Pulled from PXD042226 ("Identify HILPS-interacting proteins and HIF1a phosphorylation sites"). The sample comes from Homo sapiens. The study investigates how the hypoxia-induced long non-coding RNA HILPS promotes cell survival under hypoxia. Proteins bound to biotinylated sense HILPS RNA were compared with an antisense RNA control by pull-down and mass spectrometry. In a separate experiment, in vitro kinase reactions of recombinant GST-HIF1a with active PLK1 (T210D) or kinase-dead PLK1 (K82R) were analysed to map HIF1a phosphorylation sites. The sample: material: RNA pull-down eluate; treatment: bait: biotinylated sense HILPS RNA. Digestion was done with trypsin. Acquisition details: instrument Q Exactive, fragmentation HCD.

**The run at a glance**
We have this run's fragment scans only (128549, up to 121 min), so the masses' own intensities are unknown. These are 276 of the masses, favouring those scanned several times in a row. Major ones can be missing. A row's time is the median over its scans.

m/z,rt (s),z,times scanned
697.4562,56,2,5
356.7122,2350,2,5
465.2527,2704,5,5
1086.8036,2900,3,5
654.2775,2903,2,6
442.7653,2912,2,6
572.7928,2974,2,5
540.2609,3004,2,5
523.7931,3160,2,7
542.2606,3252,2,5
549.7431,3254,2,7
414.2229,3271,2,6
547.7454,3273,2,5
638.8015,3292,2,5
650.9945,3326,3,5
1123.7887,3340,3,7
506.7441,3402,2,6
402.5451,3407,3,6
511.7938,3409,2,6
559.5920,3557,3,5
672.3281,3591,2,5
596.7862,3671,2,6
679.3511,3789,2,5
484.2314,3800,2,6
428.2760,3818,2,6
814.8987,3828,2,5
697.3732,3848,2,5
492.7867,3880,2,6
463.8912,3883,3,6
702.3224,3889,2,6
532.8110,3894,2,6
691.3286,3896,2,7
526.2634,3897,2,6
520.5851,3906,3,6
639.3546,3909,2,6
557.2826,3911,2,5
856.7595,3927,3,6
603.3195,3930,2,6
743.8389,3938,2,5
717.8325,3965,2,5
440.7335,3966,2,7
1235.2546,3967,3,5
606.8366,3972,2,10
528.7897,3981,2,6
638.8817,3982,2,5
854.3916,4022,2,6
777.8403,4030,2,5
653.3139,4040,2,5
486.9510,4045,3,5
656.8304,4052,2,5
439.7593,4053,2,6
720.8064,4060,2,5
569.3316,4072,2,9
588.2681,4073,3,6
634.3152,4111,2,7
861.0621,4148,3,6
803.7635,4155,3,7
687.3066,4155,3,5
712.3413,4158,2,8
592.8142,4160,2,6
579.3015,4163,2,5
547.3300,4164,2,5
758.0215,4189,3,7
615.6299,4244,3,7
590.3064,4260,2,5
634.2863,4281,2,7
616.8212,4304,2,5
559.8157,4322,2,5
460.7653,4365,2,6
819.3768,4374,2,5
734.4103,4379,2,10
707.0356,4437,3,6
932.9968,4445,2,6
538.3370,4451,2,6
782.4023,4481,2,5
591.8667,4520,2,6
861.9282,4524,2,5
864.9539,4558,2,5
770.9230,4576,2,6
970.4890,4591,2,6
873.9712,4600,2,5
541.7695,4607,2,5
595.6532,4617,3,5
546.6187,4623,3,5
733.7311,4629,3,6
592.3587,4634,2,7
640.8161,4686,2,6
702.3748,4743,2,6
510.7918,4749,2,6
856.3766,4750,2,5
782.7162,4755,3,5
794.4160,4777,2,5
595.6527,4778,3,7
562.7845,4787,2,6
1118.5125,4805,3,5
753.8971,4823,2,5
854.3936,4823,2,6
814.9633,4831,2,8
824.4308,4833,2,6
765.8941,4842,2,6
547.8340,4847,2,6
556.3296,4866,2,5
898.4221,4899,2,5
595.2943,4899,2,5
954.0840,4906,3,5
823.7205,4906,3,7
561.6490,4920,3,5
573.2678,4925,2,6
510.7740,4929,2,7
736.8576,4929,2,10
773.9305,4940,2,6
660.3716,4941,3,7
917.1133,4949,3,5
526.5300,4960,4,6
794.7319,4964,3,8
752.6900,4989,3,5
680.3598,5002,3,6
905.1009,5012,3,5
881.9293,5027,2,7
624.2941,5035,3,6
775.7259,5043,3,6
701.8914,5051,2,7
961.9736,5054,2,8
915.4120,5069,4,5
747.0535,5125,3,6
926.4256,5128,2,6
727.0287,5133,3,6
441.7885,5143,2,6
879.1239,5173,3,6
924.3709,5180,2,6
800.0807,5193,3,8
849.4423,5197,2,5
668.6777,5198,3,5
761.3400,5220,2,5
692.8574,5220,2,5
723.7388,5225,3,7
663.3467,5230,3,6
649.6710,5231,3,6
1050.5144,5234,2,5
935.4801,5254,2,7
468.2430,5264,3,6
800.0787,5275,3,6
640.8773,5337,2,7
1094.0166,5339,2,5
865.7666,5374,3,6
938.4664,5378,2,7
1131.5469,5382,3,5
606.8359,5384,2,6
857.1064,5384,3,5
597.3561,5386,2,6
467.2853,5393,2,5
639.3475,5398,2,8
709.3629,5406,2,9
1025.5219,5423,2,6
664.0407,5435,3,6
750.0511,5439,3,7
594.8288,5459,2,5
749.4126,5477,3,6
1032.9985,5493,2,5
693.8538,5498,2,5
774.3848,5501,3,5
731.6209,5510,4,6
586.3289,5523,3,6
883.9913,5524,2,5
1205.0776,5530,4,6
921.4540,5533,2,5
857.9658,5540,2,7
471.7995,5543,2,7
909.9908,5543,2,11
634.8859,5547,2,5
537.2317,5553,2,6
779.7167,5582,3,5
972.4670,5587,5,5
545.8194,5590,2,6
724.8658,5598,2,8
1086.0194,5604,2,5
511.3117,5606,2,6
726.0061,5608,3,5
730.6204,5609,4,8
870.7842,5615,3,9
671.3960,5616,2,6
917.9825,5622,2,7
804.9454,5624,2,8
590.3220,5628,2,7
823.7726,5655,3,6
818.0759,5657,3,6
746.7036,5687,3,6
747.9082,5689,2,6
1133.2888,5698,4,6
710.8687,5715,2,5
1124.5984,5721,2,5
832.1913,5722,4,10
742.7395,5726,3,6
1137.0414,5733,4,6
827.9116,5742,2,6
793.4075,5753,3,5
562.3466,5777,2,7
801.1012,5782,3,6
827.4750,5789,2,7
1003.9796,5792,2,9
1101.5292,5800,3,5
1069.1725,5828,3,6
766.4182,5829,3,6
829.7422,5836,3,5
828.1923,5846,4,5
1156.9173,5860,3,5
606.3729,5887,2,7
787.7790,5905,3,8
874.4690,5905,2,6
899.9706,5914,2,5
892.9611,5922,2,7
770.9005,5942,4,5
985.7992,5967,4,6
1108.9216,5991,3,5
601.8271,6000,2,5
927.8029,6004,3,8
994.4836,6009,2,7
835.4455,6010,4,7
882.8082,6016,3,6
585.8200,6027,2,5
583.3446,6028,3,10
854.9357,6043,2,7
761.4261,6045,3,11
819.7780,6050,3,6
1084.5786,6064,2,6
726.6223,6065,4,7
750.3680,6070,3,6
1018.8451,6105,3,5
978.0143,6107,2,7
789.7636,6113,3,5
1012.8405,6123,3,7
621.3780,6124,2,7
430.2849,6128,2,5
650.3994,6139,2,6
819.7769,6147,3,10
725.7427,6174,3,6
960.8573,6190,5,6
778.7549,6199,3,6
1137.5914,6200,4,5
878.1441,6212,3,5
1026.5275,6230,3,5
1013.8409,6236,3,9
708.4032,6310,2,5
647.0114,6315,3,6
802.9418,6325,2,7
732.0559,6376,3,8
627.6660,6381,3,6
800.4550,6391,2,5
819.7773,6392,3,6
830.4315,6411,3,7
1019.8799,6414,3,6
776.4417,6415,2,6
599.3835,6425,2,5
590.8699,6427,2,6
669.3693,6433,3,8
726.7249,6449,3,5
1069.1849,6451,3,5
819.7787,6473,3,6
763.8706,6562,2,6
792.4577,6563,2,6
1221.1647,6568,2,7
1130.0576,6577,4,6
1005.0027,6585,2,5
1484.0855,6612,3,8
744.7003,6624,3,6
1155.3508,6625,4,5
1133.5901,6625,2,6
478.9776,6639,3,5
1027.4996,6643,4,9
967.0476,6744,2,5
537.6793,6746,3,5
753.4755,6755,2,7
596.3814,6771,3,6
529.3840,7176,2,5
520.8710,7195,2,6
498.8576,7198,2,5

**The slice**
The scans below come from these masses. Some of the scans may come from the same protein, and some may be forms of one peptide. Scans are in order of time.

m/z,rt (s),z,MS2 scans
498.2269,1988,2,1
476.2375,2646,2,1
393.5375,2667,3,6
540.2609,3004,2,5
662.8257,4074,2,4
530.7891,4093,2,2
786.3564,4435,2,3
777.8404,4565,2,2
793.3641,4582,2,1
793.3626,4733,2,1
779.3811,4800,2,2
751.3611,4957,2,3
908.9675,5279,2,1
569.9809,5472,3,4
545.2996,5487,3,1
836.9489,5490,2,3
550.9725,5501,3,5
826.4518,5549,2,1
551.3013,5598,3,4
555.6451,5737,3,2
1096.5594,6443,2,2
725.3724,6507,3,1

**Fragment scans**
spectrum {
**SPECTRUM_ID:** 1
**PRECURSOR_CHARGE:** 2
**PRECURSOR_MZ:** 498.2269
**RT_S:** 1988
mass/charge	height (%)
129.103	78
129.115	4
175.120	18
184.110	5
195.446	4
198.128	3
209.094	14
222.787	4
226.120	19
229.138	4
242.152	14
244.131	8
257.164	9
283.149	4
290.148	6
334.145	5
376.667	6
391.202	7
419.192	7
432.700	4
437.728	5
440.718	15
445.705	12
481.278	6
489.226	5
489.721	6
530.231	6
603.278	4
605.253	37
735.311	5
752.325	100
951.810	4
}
Peak labels:
175.120	y1 +R
290.148	y2 +D
419.192	y3 +E
605.253	y4 +E[Carbamidomethyl]
752.325	y5 +F
376.667	y5++
440.718	y6++ +K
244.131	b2 +DK
391.202	b3 +F
735.311	y5-NH3
226.120	b2-H2O
489.226	parent-H2O++
489.721	parent-NH3++
129.115	immonium R
Proposed peptides: {"DKFE[Carbamidomethyl]EDR": 0.70}
From: Acetyl-CoA carboxylase 1 (ACACA, Q13085), if the peptide is right

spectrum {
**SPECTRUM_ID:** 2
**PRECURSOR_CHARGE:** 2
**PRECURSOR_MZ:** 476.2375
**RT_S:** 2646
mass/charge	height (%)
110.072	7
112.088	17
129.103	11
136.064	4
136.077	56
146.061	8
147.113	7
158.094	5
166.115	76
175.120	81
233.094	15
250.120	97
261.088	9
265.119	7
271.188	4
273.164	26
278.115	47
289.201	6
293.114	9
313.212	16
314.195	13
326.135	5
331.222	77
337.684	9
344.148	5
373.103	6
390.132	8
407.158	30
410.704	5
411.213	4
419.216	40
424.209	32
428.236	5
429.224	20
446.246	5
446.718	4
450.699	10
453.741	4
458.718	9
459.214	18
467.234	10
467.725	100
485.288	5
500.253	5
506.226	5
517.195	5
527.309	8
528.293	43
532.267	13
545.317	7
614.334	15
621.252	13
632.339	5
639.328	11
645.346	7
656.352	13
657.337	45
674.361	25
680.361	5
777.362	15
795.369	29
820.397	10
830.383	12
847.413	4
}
Peak labels:
175.120	y1 +R
331.222	y2 +R
446.246	y3 +D
545.317	y4 +V
273.164	y4++
674.361	y5 +E
337.684	y5++
419.216	y6++ +Y
278.115	b2 +NY
407.158	b3 +E
506.226	b4 +V
621.252	b5 +D
777.362	b6 +R
158.094	y1-NH3
313.212	y2-H2O
314.195	y2-NH3
428.236	y3-H2O
429.224	y3-NH3
527.309	y4-H2O
528.293	y4-NH3
656.352	y5-H2O
657.337	y5-NH3
820.397	y6-NH3
410.704	y6-NH3++
261.088	b2-NH3
390.132	b3-NH3
250.120	a2
467.234	parent-H2O++
467.725	parent-NH3++
265.119	YE-CO internal
293.114	YE internal
326.135	EVD-H2O internal
344.148	EVD internal
112.088	immonium R-NH3
136.077	immonium Y
Proposed peptides: {"NYEVDRR": 0.99}
From: Acetyl-CoA carboxylase 1 (ACACA, Q13085)

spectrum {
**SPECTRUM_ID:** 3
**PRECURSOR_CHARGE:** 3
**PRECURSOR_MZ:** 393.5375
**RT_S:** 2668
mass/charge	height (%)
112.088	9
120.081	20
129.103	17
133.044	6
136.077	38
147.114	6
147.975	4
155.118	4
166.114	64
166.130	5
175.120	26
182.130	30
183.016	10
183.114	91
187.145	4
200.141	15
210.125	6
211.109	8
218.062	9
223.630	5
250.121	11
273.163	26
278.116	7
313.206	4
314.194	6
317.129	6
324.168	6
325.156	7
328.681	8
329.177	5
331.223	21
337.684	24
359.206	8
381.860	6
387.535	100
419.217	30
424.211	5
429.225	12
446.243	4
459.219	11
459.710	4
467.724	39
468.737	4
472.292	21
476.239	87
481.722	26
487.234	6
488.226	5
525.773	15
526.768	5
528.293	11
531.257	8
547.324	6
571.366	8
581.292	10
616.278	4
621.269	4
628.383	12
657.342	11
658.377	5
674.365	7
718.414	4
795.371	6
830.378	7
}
Against scan 2, the neutral mass is about 227.13 Da heavier. Shared peaks include scan 2's y1, y2, y4++, y5, y5++ and y6++.
Peak labels:
175.120	y1 +R
331.223	y2 +R
166.114	y2++
223.630	y3++ +D
273.163	y4++ +V
674.365	y5 +E
337.684	y5++
419.217	y6++ +Y
476.239	y7++ +N
525.773	y8++ +V
314.194	y2-NH3
429.225	y3-NH3
528.293	y4-NH3
657.342	y5-NH3
328.681	y5-H2O++
467.724	y7-NH3++
210.125	b2-H2O
211.109	b2-NH3
324.168	b3-H2O
325.156	b3-NH3
487.234	b4-H2O
616.278	b5-H2O
830.378	b7-H2O
200.141	a2
387.535	parent-H2O+++
250.121	NY-CO internal
278.116	NY internal
112.088	immonium R-NH3
136.077	immonium Y
Proposed peptides: {"QVNYEVDRR": 0.99}
From: Acetyl-CoA carboxylase 1 (ACACA, Q13085)

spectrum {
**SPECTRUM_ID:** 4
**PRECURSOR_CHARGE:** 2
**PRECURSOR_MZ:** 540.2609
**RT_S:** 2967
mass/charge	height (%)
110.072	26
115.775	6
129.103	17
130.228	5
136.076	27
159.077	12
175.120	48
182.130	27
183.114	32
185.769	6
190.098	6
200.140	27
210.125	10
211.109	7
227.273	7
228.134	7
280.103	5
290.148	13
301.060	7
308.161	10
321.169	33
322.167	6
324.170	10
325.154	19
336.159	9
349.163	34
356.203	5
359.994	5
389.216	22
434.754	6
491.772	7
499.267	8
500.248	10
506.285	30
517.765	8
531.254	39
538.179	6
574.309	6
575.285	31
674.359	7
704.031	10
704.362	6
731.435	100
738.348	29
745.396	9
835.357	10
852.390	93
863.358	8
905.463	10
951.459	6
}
Peak labels:
175.120	y1 +R
290.148	y2 +D
389.216	y3 +V
575.285	y4 +E[Carbamidomethyl]
738.348	y5 +Y
852.390	y6 +N
951.459	y7 +V
228.134	b2 +QV
835.357	y6-NH3
210.125	b2-H2O
211.109	b2-NH3
324.170	b3-H2O
325.154	b3-NH3
200.140	a2
531.254	parent-H2O++
136.076	immonium Y
Proposed peptides: {"QVNYE[Carbamidomethyl]VDR": 0.90}
From: Acetyl-CoA carboxylase 1 (ACACA, Q13085)

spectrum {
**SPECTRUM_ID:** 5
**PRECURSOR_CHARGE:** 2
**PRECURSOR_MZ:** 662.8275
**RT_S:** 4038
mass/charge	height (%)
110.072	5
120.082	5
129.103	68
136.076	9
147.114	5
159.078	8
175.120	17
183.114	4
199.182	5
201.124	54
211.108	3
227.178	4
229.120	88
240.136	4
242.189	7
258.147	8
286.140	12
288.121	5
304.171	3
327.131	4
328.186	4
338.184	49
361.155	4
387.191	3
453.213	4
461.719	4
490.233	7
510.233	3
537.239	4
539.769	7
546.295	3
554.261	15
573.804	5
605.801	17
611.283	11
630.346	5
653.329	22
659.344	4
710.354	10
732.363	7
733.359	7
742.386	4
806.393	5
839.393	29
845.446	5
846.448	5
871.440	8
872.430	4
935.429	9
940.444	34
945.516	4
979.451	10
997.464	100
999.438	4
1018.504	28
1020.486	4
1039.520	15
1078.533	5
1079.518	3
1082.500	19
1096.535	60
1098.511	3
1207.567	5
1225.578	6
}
Peak labels:
175.120	y1 +R
338.184	y2 +Y
453.213	y3 +D
554.261	y4 +T
653.329	y5 +V
839.393	y6 +E[Carbamidomethyl]
940.444	y7 +T
997.464	y8 +G
1096.535	y9 +V
1225.578	y10 +E
229.120	b2 +VE
328.186	b3 +V
537.239	y4-NH3
461.719	y7-H2O++
979.451	y8-H2O
490.233	y8-H2O++
1078.533	y9-H2O
539.769	y9-H2O++
1207.567	y10-H2O
211.108	b2-H2O
201.124	a2
159.078	GT internal
240.136	VGT-H2O internal
258.147	VGT internal
286.140	E[Carbamidomethyl]V internal
288.121	TE[Carbamidomethyl] internal
387.191	TE[Carbamidomethyl]V internal
136.076	immonium Y
Proposed peptides: {"VEVGTE[Carbamidomethyl]VTDYR": 0.75}
From: Acetyl-CoA carboxylase 1 (ACACA, Q13085), if the peptide is right

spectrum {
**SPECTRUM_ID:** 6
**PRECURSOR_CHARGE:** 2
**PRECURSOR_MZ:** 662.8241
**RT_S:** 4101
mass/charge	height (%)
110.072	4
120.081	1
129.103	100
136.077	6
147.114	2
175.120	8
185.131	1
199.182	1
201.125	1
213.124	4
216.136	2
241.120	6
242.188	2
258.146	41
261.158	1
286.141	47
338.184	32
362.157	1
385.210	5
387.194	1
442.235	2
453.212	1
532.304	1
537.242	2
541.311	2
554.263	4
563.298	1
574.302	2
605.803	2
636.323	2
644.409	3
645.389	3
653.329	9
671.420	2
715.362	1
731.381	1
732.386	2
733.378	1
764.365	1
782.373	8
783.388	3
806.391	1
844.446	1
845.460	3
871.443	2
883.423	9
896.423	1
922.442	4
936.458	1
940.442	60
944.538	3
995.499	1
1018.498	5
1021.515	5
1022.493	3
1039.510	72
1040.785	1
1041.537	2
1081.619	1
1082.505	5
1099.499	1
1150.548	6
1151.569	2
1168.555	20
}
Peak labels:
175.120	y1 +R
338.184	y2 +Y
453.212	y3 +D
554.263	y4 +T
653.329	y5 +V
782.373	y6 +E
883.423	y7 +T
940.442	y8 +G
1039.510	y9 +V
1168.555	y10 +E
286.141	b2 +[Carbamidomethyl]-VE
385.210	b3 +V
442.235	b4 +G
764.365	y6-H2O
1022.493	y9-NH3
129.103	a1
258.146	a2
201.125	VT internal
136.077	immonium Y
Proposed peptides: {"[Carbamidomethyl]-VEVGTEVTDYR": 0.80}
From: Acetyl-CoA carboxylase 1 (ACACA, Q13085), if the peptide is right

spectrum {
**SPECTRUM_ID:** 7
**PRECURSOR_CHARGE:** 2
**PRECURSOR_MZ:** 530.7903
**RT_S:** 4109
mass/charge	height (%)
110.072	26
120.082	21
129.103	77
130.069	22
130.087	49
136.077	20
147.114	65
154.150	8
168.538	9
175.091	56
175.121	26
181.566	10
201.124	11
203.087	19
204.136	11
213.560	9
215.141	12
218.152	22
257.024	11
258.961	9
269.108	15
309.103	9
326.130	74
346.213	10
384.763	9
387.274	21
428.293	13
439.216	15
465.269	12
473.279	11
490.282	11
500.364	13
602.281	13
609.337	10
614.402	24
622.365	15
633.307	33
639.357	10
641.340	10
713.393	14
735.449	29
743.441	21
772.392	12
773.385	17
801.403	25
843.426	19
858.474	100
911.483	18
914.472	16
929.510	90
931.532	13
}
Peak labels:
147.114	y1 +K
218.152	y2 +A
346.213	y4 +GA
622.365	y6 +YL
735.449	y7 +L
465.269	y8++ +H[Carbamidomethyl]
326.130	b2 +MH[Carbamidomethyl]
439.216	b3 +L
602.281	b4 +Y
772.392	b6 +LG
843.426	b7 +A
914.472	b8 +A
129.103	y1-H2O
130.087	y1-NH3
201.124	y2-NH3
110.072	immonium H
136.077	immonium Y
Proposed peptides: {"MH[Carbamidomethyl]LYLGAAK": 0.75}
From: Acetyl-CoA carboxylase 1 (ACACA, Q13085) (or a close relative), if the peptide is right

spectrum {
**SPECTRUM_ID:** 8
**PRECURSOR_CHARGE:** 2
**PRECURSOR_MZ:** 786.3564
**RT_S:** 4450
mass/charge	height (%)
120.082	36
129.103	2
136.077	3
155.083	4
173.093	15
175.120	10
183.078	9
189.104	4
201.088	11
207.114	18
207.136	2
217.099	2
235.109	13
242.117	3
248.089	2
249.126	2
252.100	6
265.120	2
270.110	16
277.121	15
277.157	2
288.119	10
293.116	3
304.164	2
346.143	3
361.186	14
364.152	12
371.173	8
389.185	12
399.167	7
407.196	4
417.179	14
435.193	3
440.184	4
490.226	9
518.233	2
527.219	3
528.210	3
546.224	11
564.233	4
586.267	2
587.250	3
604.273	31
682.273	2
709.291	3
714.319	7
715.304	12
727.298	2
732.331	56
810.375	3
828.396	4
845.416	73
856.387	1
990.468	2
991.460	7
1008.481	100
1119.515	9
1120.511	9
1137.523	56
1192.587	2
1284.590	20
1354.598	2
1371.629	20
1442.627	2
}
Peak labels:
175.120	y1 +R
304.164	y2 +E
361.186	y3 +G
490.226	y4 +E
604.273	y5 +N
732.331	y6 +Q
845.416	y7 +L
1008.481	y8 +Y
1137.523	y9 +E
1284.590	y10 +F
1371.629	y11 +S
201.088	b2 +EA
288.119	b3 +S
435.193	b4 +F
564.233	b5 +E
727.298	b6 +Y
586.267	y5-H2O
587.250	y5-NH3
714.319	y6-H2O
715.304	y6-NH3
828.396	y7-NH3
990.468	y8-H2O
991.460	y8-NH3
1119.515	y9-H2O
1354.598	y11-NH3
183.078	b2-H2O
270.110	b3-H2O
417.179	b4-H2O
546.224	b5-H2O
709.291	b6-H2O
173.093	a2
407.196	a4
207.114	SF-CO internal
217.099	SF-H2O internal
235.109	SF internal
249.126	FE-CO internal
265.120	EY-CO internal
277.121	FE internal
277.157	YL internal
293.116	EY internal
346.143	SFE-H2O internal
364.152	SFE internal
440.184	FEY internal
527.219	SFEY internal
120.082	immonium F
136.077	immonium Y
1120.511	y9-H2O iso1
Proposed peptides: {"EASFEYLQNEGER": 0.99}
From: Acetyl-CoA carboxylase 1 (ACACA, Q13085) (or a close relative)

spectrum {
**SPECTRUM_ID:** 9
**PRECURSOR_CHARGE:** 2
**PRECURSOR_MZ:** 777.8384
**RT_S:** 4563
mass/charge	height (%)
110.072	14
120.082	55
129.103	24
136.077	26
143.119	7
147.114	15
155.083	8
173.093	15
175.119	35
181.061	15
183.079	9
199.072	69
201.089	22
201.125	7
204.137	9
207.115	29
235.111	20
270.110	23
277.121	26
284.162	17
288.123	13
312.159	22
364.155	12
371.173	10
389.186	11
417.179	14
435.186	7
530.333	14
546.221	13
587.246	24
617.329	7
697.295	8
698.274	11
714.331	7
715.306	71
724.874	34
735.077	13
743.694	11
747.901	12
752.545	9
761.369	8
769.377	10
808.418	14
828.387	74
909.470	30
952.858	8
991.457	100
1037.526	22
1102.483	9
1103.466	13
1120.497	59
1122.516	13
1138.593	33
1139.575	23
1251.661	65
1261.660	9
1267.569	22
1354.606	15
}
Compared with scan 8, this peptide measures about 17.04 Da lighter. Shared peaks include scan 8's b2, b3, b4 and y1. Moved by the same mass: scan 8's y5 to 587.246, y6 to 715.306, y7 to 828.387, y8 to 991.457, y9 to 1120.497.
Peak labels:
175.119	y1 +R
587.246	y5
715.306	y6 +Q
828.387	y7 +L
991.457	y8 +Y
1120.497	y9 +E
1267.569	y10 +F
1354.606	y11 +S
201.089	b2 +EA
288.123	b3 +S
435.186	b4 +F
697.295	y6-H2O
698.274	y6-NH3
1102.483	y9-H2O
1103.466	y9-NH3
183.079	b2-H2O
270.110	b3-H2O
417.179	b4-H2O
546.221	b5-H2O
173.093	a2
207.115	SF-CO internal
235.111	SF internal
277.121	FE internal
364.155	SFE internal
120.082	immonium F
136.077	immonium Y
Proposed peptides: {"EASFEYLQN[Ammonia-loss]EGER": 0.70}
From: Acetyl-CoA carboxylase 1 (ACACA, Q13085) (or a close relative), if the peptide is right

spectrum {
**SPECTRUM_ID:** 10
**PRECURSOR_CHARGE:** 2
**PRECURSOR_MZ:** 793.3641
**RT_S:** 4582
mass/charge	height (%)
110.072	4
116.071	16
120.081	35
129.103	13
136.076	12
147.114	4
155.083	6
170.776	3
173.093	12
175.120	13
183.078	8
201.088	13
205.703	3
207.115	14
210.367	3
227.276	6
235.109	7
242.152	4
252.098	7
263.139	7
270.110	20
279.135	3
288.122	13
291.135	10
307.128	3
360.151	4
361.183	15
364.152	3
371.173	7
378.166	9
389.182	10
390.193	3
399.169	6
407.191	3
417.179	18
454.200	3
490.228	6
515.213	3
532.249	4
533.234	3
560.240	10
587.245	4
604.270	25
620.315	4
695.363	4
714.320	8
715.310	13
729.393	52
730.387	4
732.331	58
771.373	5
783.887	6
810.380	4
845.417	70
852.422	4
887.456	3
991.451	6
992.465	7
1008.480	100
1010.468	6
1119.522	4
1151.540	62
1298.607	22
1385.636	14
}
Compared with scan 8, the neutral mass is about 14.02 Da heavier. Recurring here: that scan's b3, y1, y3, y4, y5, y6, y7 and y8. Shifted by that mass: scan 8's y9 to 1151.540, y10 to 1298.607, y11 to 1385.636.
Peak labels:
175.120	y1 +R
361.183	y3 +GE
490.228	y4 +E
604.270	y5 +N
732.331	y6 +Q
845.417	y7 +L
1008.480	y8 +Y
1151.540	y9 +E[Methyl]
1298.607	y10 +F
1385.636	y11 +S
201.088	b2 +EA
288.122	b3 +S
587.245	y5-NH3
714.320	y6-H2O
715.310	y6-NH3
991.451	y8-NH3
183.078	b2-H2O
270.110	b3-H2O
417.179	b4-H2O
560.240	b5-H2O
173.093	a2
207.115	SF-CO internal
235.109	SF internal
242.152	LQ internal
263.139	FE[Methyl]-CO internal
279.135	E[Methyl]Y-CO internal
291.135	FE[Methyl] internal
307.128	E[Methyl]Y internal
378.166	SFE[Methyl] internal
454.200	FE[Methyl]Y internal
120.081	immonium F
136.076	immonium Y
Proposed peptides: {"EASFE[Methyl]YLQNEGER": 0.90}
From: Acetyl-CoA carboxylase 1 (ACACA, Q13085) (or a close relative)

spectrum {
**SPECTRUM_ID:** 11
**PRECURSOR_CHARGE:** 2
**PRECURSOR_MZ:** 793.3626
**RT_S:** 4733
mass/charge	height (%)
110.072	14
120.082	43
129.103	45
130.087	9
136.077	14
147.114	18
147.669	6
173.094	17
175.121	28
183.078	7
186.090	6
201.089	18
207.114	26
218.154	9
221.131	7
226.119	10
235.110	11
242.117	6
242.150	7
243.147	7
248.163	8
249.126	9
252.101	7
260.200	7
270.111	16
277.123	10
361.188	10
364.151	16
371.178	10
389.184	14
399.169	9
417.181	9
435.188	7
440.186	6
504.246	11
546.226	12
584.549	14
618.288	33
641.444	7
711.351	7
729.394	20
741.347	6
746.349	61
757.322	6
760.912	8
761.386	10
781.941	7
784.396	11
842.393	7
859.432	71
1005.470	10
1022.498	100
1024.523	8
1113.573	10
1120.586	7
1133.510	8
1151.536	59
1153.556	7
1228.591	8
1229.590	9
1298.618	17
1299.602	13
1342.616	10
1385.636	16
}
The same precursor as scan 10, but 3 min later. A modification may sit on another residue here, which would move the fragments between the two sites. Recurring here: that scan's b2, y1, y3, y9, y10 and y11.
Peak labels:
175.121	y1 +R
361.188	y3 +GE
504.246	y4 +E[Methyl]
618.288	y5 +N
746.349	y6 +Q
859.432	y7 +L
1022.498	y8 +Y
1151.536	y9 +E
1298.618	y10 +F
1385.636	y11 +S
201.089	b2 +EA
435.188	b4 +SF
842.393	y7-NH3
1005.470	y8-NH3
1133.510	y9-H2O
183.078	b2-H2O
270.111	b3-H2O
417.181	b4-H2O
546.226	b5-H2O
173.094	a2
207.114	SF-CO internal
235.110	SF internal
242.150	LQ internal
249.126	FE-CO internal
277.123	FE internal
364.151	SFE internal
440.186	FEY internal
120.082	immonium F
136.077	immonium Y
Proposed peptides: {"EASFEYLQNE[Methyl]GER": 0.85, "EASFEYLQNEGE[Methyl]R": 0.05}
Same sequence; the site is what is uncertain.
From: Acetyl-CoA carboxylase 1 (ACACA, Q13085) (or a close relative)

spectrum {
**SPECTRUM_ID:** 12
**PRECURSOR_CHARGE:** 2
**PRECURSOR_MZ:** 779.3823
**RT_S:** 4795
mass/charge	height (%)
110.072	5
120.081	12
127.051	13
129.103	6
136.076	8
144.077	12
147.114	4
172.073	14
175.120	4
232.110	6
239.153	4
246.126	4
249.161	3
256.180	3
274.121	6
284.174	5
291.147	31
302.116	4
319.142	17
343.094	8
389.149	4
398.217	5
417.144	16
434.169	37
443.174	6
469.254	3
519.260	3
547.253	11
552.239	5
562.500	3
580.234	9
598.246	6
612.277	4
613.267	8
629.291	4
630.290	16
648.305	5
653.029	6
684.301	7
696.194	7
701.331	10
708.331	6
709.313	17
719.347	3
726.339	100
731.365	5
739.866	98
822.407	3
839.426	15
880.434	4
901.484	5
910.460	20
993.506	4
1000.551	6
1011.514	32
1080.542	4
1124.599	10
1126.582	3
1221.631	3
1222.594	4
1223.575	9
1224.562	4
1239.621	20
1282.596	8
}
Peak labels:
147.114	y1 +K
284.174	y2 +H
398.217	y3 +N
469.254	y4 +A
629.291	y5 +C[Carbamidomethyl]
726.339	y6 +P
839.426	y7 +I
910.460	y8 +A
1011.514	y9 +T
1124.599	y10 +L
1239.621	y11 +D
172.073	b1 +[Carbamidomethyl]-N
319.142	b2 +F
434.169	b3 +D
547.253	b4 +L
648.305	b5 +T
719.347	b6 +A
129.103	y1-H2O
709.313	y6-NH3
822.407	y7-NH3
993.506	y9-H2O
1221.631	y11-H2O
1222.594	y11-NH3
302.116	b2-NH3
417.144	b3-NH3
630.290	b5-H2O
701.331	b6-H2O
144.077	a1
291.147	a2
519.260	a4
443.174	PC[Carbamidomethyl]AN internal
580.234	PC[Carbamidomethyl]ANH internal
110.072	immonium H
120.081	immonium F
Proposed peptides: {"[Carbamidomethyl]-NFDLTAIPC[Carbamidomethyl]ANHK": 0.85}
From: Acetyl-CoA carboxylase 1 (ACACA, Q13085)

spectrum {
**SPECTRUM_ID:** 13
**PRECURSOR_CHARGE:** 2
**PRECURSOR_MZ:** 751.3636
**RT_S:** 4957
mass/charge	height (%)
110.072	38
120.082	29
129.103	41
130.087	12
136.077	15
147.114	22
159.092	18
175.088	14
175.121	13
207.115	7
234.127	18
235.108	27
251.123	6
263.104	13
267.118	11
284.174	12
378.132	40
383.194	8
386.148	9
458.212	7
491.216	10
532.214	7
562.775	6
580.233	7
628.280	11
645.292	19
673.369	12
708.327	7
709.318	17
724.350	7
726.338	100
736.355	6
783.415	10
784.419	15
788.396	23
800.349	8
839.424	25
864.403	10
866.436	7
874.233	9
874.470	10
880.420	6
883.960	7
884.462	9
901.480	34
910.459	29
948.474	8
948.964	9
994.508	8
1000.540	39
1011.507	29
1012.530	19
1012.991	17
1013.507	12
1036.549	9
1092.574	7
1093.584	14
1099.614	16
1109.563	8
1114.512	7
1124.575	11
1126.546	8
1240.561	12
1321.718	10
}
Compared with scan 12, the neutral mass is about 56.04 Da lighter. Shared peaks include that scan's y1, y2, y6, y7, y8 and y9. Shifted by that mass: scan 12's b2 to 263.104, b3 to 378.132, b4 to 491.216.
Peak labels:
147.114	y1 +K
284.174	y2 +H
726.338	y6
839.424	y7 +I
910.459	y8 +A
1011.507	y9 +T
263.104	b2 +N[Deamidated]F
378.132	b3 +D
491.216	b4 +L
129.103	y1-H2O
130.087	y1-NH3
709.318	y6-NH3
645.292	b6-H2O
235.108	a2
580.233	PC[Carbamidomethyl]ANH internal
110.072	immonium H
120.082	immonium F
Proposed peptides: {"N[Deamidated]FDLTAIPC[Carbamidomethyl]ANHK": 0.98}
From: Acetyl-CoA carboxylase 1 (ACACA, Q13085)

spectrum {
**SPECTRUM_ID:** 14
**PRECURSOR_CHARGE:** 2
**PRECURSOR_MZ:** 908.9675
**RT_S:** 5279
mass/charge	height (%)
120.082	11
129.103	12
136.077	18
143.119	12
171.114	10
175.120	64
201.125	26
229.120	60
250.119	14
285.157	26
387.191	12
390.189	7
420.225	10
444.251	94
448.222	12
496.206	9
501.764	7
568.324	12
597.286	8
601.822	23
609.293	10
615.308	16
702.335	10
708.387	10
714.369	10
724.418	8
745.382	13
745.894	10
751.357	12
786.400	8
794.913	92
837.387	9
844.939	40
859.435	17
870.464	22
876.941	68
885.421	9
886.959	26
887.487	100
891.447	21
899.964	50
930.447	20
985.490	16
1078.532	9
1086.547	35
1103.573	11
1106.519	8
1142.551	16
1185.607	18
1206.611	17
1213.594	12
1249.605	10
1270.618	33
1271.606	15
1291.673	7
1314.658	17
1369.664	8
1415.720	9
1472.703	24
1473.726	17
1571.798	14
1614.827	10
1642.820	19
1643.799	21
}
Peak labels:
175.120	y1 +R
568.324	y4 +FFV
887.487	y6 +YR
501.764	y7++ +D
1103.573	y8 +T
601.822	y9++ +V
745.382	y12++ +GTE
794.913	y13++ +V
859.435	y14++ +E
229.120	b2 +VE
615.308	b6
714.369	b7 +V
930.447	b9 +TD
1249.605	b11 +YR
1642.820	b14 +FFV
870.464	y6-NH3
985.490	y7-NH3
1086.547	y8-NH3
1185.607	y9-NH3
1314.658	y10-NH3
1415.720	y11-NH3
1571.798	y13-NH3
786.400	y13-NH3++
597.286	b6-H2O
201.125	a2
1614.827	a14
899.964	parent-H2O++
387.191	EVGT internal
120.082	immonium F
136.077	immonium Y
Proposed peptides: {"VEVGTEVTDYRFFVR": 0.99}
From: Acetyl-CoA carboxylase 1 (ACACA, Q13085)
Apparently also in the isolation window: AVNYVGAGTVEFIM[Oxidation]DSK (2+, m/z 908.95): b2 171.114, b3 285.157, b4 448.222, y4 496.206, y5 609.293, y10 1142.551

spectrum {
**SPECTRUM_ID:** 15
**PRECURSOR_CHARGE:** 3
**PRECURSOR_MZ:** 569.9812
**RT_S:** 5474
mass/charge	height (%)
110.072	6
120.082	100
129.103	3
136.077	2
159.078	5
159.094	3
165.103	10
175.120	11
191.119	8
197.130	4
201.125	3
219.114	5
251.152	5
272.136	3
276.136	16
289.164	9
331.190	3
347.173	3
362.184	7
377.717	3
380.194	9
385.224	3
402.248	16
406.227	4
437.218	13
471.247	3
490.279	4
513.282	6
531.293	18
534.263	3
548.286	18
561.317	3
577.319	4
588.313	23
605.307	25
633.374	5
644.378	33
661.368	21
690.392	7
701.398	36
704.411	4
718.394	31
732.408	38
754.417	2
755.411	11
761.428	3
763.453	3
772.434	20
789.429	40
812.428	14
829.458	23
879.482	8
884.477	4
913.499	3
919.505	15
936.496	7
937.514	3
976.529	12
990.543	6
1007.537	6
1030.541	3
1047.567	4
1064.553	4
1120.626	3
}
Peak labels:
175.120	y1 +R
289.164	y2 +N
402.248	y3 +L
588.313	y4 +E[Carbamidomethyl]
701.398	y5 +L
829.458	y6 +Q
976.529	y7 +F
1047.567	y8 +A
251.152	b2 +HL
380.194	b3 +E
548.286	b5 +PA
661.368	b6 +L
331.190	b6++
732.408	b7 +A
879.482	b8 +F
1007.537	b9 +Q
1120.626	b10 +L
272.136	y2-NH3
385.224	y3-NH3
812.428	y6-NH3
406.227	y6-H2O++
1030.541	y8-NH3
362.184	b3-H2O
633.374	a6
704.411	a7
191.119	AF-CO internal
219.114	AF internal
276.136	FQ internal
347.173	AFQ internal
110.072	immonium H
120.082	immonium F
Proposed peptides: {"HLEPALAFQLE[Carbamidomethyl]LNR": 0.55}
From: Acetyl-CoA carboxylase 1 (ACACA, Q13085) (or a close relative), if the peptide is right

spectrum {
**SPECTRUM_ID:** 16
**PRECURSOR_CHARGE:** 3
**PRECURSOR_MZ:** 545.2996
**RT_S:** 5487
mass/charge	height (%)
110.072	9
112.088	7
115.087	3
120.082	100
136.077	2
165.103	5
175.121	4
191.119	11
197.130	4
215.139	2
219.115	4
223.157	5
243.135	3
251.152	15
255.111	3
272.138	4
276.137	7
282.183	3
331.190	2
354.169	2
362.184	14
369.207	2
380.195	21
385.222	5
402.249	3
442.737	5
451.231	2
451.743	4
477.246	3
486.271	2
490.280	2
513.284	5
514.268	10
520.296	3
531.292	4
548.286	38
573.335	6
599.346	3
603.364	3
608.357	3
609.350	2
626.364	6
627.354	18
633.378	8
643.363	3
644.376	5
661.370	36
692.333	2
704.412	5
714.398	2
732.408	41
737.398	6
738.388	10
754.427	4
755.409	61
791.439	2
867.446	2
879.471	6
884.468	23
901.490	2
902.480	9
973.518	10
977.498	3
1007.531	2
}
Peak labels: none made
Proposed peptides: unknown

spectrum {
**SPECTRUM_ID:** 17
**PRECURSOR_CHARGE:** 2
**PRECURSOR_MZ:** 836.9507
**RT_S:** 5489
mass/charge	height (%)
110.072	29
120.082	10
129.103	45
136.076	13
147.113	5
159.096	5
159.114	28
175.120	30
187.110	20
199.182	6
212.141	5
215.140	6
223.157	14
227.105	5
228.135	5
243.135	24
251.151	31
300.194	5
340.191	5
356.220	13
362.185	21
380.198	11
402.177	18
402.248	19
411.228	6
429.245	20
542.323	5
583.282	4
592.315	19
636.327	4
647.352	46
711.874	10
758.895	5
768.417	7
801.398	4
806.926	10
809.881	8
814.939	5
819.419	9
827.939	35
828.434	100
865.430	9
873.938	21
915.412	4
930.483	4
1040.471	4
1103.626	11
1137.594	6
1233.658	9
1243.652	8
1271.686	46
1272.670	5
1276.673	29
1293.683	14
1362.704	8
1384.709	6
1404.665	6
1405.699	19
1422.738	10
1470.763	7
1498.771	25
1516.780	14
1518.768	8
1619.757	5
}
Peak labels: none made
Proposed peptides: unassigned

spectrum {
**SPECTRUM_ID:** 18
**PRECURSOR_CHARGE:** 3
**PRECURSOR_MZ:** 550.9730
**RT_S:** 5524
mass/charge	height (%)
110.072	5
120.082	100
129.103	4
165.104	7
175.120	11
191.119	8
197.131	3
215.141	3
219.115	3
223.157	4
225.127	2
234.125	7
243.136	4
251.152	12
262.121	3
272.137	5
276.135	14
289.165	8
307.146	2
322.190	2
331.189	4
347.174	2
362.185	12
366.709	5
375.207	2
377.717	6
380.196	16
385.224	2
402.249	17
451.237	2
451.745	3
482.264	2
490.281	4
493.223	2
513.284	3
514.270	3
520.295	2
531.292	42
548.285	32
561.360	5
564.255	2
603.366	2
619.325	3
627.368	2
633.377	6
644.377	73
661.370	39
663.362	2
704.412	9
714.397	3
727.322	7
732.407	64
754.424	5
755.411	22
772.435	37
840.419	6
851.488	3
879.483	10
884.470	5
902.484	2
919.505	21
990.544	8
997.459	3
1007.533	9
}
Peak labels:
175.120	y1 +R
289.165	y2 +N
402.249	y3 +L
531.292	y4 +E
644.377	y5 +L
772.435	y6 +Q
919.505	y7 +F
990.544	y8 +A
251.152	b2 +HL
380.196	b3 +E
548.285	b5 +PA
661.370	b6 +L
331.189	b6++
732.407	b7 +A
366.709	b7++
879.483	b8 +F
1007.533	b9 +Q
272.137	y2-NH3
385.224	y3-NH3
513.284	y4-H2O
514.270	y4-NH3
754.424	y6-H2O
755.411	y6-NH3
377.717	y6-H2O++
902.484	y7-NH3
451.745	y7-NH3++
362.185	b3-H2O
714.397	b7-H2O
223.157	a2
520.295	a5
633.377	a6
704.412	a7
851.488	a8
191.119	AF-CO internal
215.141	LE-CO internal
219.115	AF internal
225.127	LE-H2O internal
243.136	LE internal
276.135	FQ internal
347.174	AFQ internal
110.072	immonium H
120.082	immonium F
Proposed peptides: {"HLEPALAFQLELNR": 0.99}
From: Acetyl-CoA carboxylase 1 (ACACA, Q13085) (or a close relative)

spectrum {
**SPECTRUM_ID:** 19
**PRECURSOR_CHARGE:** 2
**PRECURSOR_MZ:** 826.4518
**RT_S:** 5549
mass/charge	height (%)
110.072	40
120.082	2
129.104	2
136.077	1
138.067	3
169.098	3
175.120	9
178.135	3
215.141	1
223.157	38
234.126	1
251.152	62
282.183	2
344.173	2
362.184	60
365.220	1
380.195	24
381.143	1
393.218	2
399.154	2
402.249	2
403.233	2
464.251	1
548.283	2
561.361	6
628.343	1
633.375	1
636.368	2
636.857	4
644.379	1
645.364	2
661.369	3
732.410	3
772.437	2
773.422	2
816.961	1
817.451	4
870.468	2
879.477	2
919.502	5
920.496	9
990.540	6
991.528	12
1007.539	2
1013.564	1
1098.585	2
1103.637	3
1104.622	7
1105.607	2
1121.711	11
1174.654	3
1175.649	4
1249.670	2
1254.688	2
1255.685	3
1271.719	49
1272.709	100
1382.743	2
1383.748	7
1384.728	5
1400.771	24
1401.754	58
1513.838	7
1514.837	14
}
Against scan 18, this peptide measures about 0.99 Da heavier. Shared peaks include that scan's b2, b3, b5, b6, b7, b8, b9 and y1. Shifted by that mass: that scan's y3 to 403.233, y5 to 645.364, y6 to 773.422, y7 to 920.496, y8 to 991.528.
Peak labels:
175.120	y1 +R
403.233	y3 +LN[Deamidated]
645.364	y5 +LE
773.422	y6 +Q
920.496	y7 +F
991.528	y8 +A
1104.622	y9 +L
1175.649	y10 +A
1272.709	y11 +P
636.857	y11++
1401.754	y12 +E
1514.837	y13 +L
251.152	b2 +HL
380.195	b3 +E
548.283	b5 +PA
661.369	b6 +L
732.410	b7 +A
879.477	b8 +F
1007.539	b9 +Q
1249.670	b11 +LE
628.343	y5-NH3
1254.688	y11-H2O
1255.685	y11-NH3
1383.748	y12-H2O
1384.728	y12-NH3
362.184	b3-H2O
223.157	a2
633.375	a6
817.451	parent-H2O++
169.098	PA internal
282.183	PAL internal
110.072	immonium H
120.082	immonium F
Proposed peptides: {"HLEPALAFQLELN[Deamidated]R": 0.90}
From: Acetyl-CoA carboxylase 1 (ACACA, Q13085) (or a close relative)

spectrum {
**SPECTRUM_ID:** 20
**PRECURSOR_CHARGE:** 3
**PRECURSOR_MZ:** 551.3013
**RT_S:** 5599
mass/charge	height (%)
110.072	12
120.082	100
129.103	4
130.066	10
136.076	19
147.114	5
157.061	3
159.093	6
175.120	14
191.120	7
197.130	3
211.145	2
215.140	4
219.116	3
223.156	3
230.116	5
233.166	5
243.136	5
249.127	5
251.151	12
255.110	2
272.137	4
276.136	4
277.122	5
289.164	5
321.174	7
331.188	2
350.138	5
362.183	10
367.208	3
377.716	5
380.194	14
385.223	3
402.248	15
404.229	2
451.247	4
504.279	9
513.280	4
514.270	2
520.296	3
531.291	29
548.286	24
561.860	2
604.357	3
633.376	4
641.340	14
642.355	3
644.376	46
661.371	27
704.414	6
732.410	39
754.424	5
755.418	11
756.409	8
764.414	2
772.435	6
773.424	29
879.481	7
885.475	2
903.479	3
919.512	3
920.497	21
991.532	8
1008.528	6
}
Same neutral mass as scan 19, in a different charge state. A modification may sit on another residue here, which would move the fragments between the two sites. Recurring here: scan 19's b5, b6, b7, b8, y1, y6, y7 and y8.
Peak labels:
175.120	y1 +R
289.164	y2 +N
402.248	y3 +L
531.291	y4 +E
644.376	y5 +L
773.424	y6 +Q[Deamidated]
920.497	y7 +F
991.532	y8 +A
251.151	b2 +HL
380.194	b3 +E
548.286	b5 +PA
661.371	b6 +L
331.188	b6++
732.410	b7 +A
879.481	b8 +F
1008.528	b9 +Q[Deamidated]
272.137	y2-NH3
385.223	y3-NH3
513.280	y4-H2O
514.270	y4-NH3
755.418	y6-H2O
362.183	b3-H2O
223.156	a2
633.376	a6
704.414	a7
191.120	AF-CO internal
215.140	LE-CO internal
219.116	AF internal
243.136	LE internal
249.127	FQ[Deamidated]-CO internal
277.122	FQ[Deamidated] internal
110.072	immonium H
120.082	immonium F
Proposed peptides: {"HLEPALAFQ[Deamidated]LELNR": 0.98}
From: Acetyl-CoA carboxylase 1 (ACACA, Q13085) (or a close relative)

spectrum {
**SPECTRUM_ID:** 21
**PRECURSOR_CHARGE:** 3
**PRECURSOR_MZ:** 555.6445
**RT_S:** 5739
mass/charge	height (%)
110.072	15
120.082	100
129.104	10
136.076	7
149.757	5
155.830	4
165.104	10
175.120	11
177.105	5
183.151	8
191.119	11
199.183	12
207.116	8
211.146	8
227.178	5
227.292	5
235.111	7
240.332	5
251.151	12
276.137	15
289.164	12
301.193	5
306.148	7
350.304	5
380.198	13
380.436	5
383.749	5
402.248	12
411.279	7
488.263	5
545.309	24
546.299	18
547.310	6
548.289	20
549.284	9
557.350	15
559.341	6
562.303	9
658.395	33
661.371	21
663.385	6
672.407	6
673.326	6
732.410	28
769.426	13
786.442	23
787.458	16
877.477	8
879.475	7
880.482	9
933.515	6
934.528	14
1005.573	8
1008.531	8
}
Compared with scan 18, the neutral mass is about 14.01 Da heavier. The peaks in common include scan 18's b3, b5, b6, b7, b8, y1, y2 and y3. Shifted by that mass: that scan's y4 to 545.309, y5 to 658.395, y6 to 786.442, y7 to 933.515.
Peak labels:
175.120	y1 +R
289.164	y2 +N
402.248	y3 +L
545.309	y4 +E[Methyl]
658.395	y5 +L
786.442	y6 +Q
933.515	y7 +F
251.151	b2 +HL
380.198	b3 +E
548.289	b5 +PA
661.371	b6 +L
732.410	b7 +A
879.475	b8 +F
769.426	y6-NH3
276.137	FQ internal
110.072	immonium H
120.082	immonium F
Proposed peptides: {"HLEPALAFQLE[Methyl]LNR": 0.90}
From: Acetyl-CoA carboxylase 1 (ACACA, Q13085) (or a close relative)

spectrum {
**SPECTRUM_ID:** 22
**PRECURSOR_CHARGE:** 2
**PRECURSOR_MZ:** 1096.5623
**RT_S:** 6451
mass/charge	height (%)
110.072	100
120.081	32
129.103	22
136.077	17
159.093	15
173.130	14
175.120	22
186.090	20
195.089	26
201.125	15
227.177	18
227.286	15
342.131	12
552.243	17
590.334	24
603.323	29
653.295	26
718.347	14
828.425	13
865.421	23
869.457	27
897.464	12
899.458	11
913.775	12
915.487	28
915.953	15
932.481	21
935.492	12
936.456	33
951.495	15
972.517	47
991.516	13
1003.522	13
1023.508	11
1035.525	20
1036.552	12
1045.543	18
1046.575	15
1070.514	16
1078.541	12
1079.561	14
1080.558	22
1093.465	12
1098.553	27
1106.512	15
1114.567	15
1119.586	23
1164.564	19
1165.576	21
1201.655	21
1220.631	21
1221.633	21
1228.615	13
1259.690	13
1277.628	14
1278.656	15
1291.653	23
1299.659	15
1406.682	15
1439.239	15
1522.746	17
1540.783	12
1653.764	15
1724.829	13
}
Peak labels:
175.120	y1 +R
603.323	y5
718.347	y6 +N[Deamidated]
865.421	y7 +F
936.456	y8 +A
1035.525	y9 +V
1164.564	y10 +E
1406.682	y12 +EL
227.177	b2 +LL
120.081	immonium F
1165.576	y10 iso1
Proposed peptides: {"LLLEAMDELEVAFN[Deamidated]NTNVR": 0.85}
From: Acetyl-CoA carboxylase 1 (ACACA, Q13085)

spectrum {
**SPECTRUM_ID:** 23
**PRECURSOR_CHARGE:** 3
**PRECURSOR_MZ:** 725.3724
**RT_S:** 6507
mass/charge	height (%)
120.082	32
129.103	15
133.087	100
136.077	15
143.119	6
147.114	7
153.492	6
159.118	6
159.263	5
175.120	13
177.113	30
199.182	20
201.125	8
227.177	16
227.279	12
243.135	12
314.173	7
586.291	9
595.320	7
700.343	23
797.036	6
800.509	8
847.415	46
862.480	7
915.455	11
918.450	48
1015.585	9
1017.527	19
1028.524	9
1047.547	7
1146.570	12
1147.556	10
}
Peak labels:
175.120	y1 +R
586.291	y5
700.343	y6 +N
847.415	y7 +F
918.450	y8 +A
1017.527	y9 +V
1146.570	y10 +E
227.177	b2 +LL
915.455	b8
199.182	a2
243.135	LE internal
314.173	LEA internal
120.082	immonium F
Proposed peptides: {"LLLEAMDELEVAFNN[Ammonia-loss]TNVR": 0.30, "LLLEAMDELEVAFNNTN[Ammonia-loss]VR": 0.30, "LLLEAMDELEVAFN[Ammonia-loss]NTNVR": 0.10}
Same sequence; the site is what is uncertain.
From: Acetyl-CoA carboxylase 1 (ACACA, Q13085), if the peptide is right

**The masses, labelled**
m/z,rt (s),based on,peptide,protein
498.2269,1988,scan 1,DKFE[Carbamidomethyl]EDR (uncertain),"ACACA, if the peptide is right"
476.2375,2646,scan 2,NYEVDRR,ACACA
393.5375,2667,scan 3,QVNYEVDRR,ACACA
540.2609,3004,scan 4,QVNYE[Carbamidomethyl]VDR,ACACA
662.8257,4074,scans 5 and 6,[Carbamidomethyl]-VEVGTEVTDYR (uncertain),"ACACA, if the peptide is right"
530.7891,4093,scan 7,MH[Carbamidomethyl]LYLGAAK (uncertain),"ACACA (or a close relative), if the peptide is right"
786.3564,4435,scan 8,EASFEYLQNEGER,ACACA (or a close relative)
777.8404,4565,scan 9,EASFEYLQN[Ammonia-loss]EGER (uncertain),"ACACA (or a close relative), if the peptide is right"
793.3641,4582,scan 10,EASFE[Methyl]YLQNEGER,ACACA (or a close relative)
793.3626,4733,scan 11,EASFEYLQNE[Methyl]GER (site uncertain),ACACA (or a close relative)
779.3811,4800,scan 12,[Carbamidomethyl]-NFDLTAIPC[Carbamidomethyl]ANHK,ACACA
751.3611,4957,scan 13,N[Deamidated]FDLTAIPC[Carbamidomethyl]ANHK,ACACA
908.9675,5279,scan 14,VEVGTEVTDYRFFVR,ACACA
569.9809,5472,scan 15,HLEPALAFQLE[Carbamidomethyl]LNR (uncertain),"ACACA (or a close relative), if the peptide is right"
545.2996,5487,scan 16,unassigned,-
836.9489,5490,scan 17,unassigned,-
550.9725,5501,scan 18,HLEPALAFQLELNR,ACACA (or a close relative)
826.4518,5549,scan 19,HLEPALAFQLELN[Deamidated]R,ACACA (or a close relative)
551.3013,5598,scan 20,HLEPALAFQ[Deamidated]LELNR,ACACA (or a close relative)
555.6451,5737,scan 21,HLEPALAFQLE[Methyl]LNR,ACACA (or a close relative)
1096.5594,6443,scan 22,LLLEAMDELEVAFN[Deamidated]NTNVR,ACACA
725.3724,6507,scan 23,LLLEAMDELEVAFNN[Ammonia-loss]TNVR (only a guess),"ACACA, if the peptide is right"

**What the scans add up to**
- Scans 2, 3, 4, 8, 10, 11, 12, 13, 14, 18, 19, 20, 21 and 22: 8 peptides of Acetyl-CoA carboxylase 1 (ACACA, Q13085). These scans cover residues 1339-1347, 1372-1385, 1388-1400, 1410-1424 and 1436-1467 of its 2346 residues. 2 of the peptides could also come from a close relative. Scans 1, 5, 6, 7, 9, 15 and 23 may belong here too.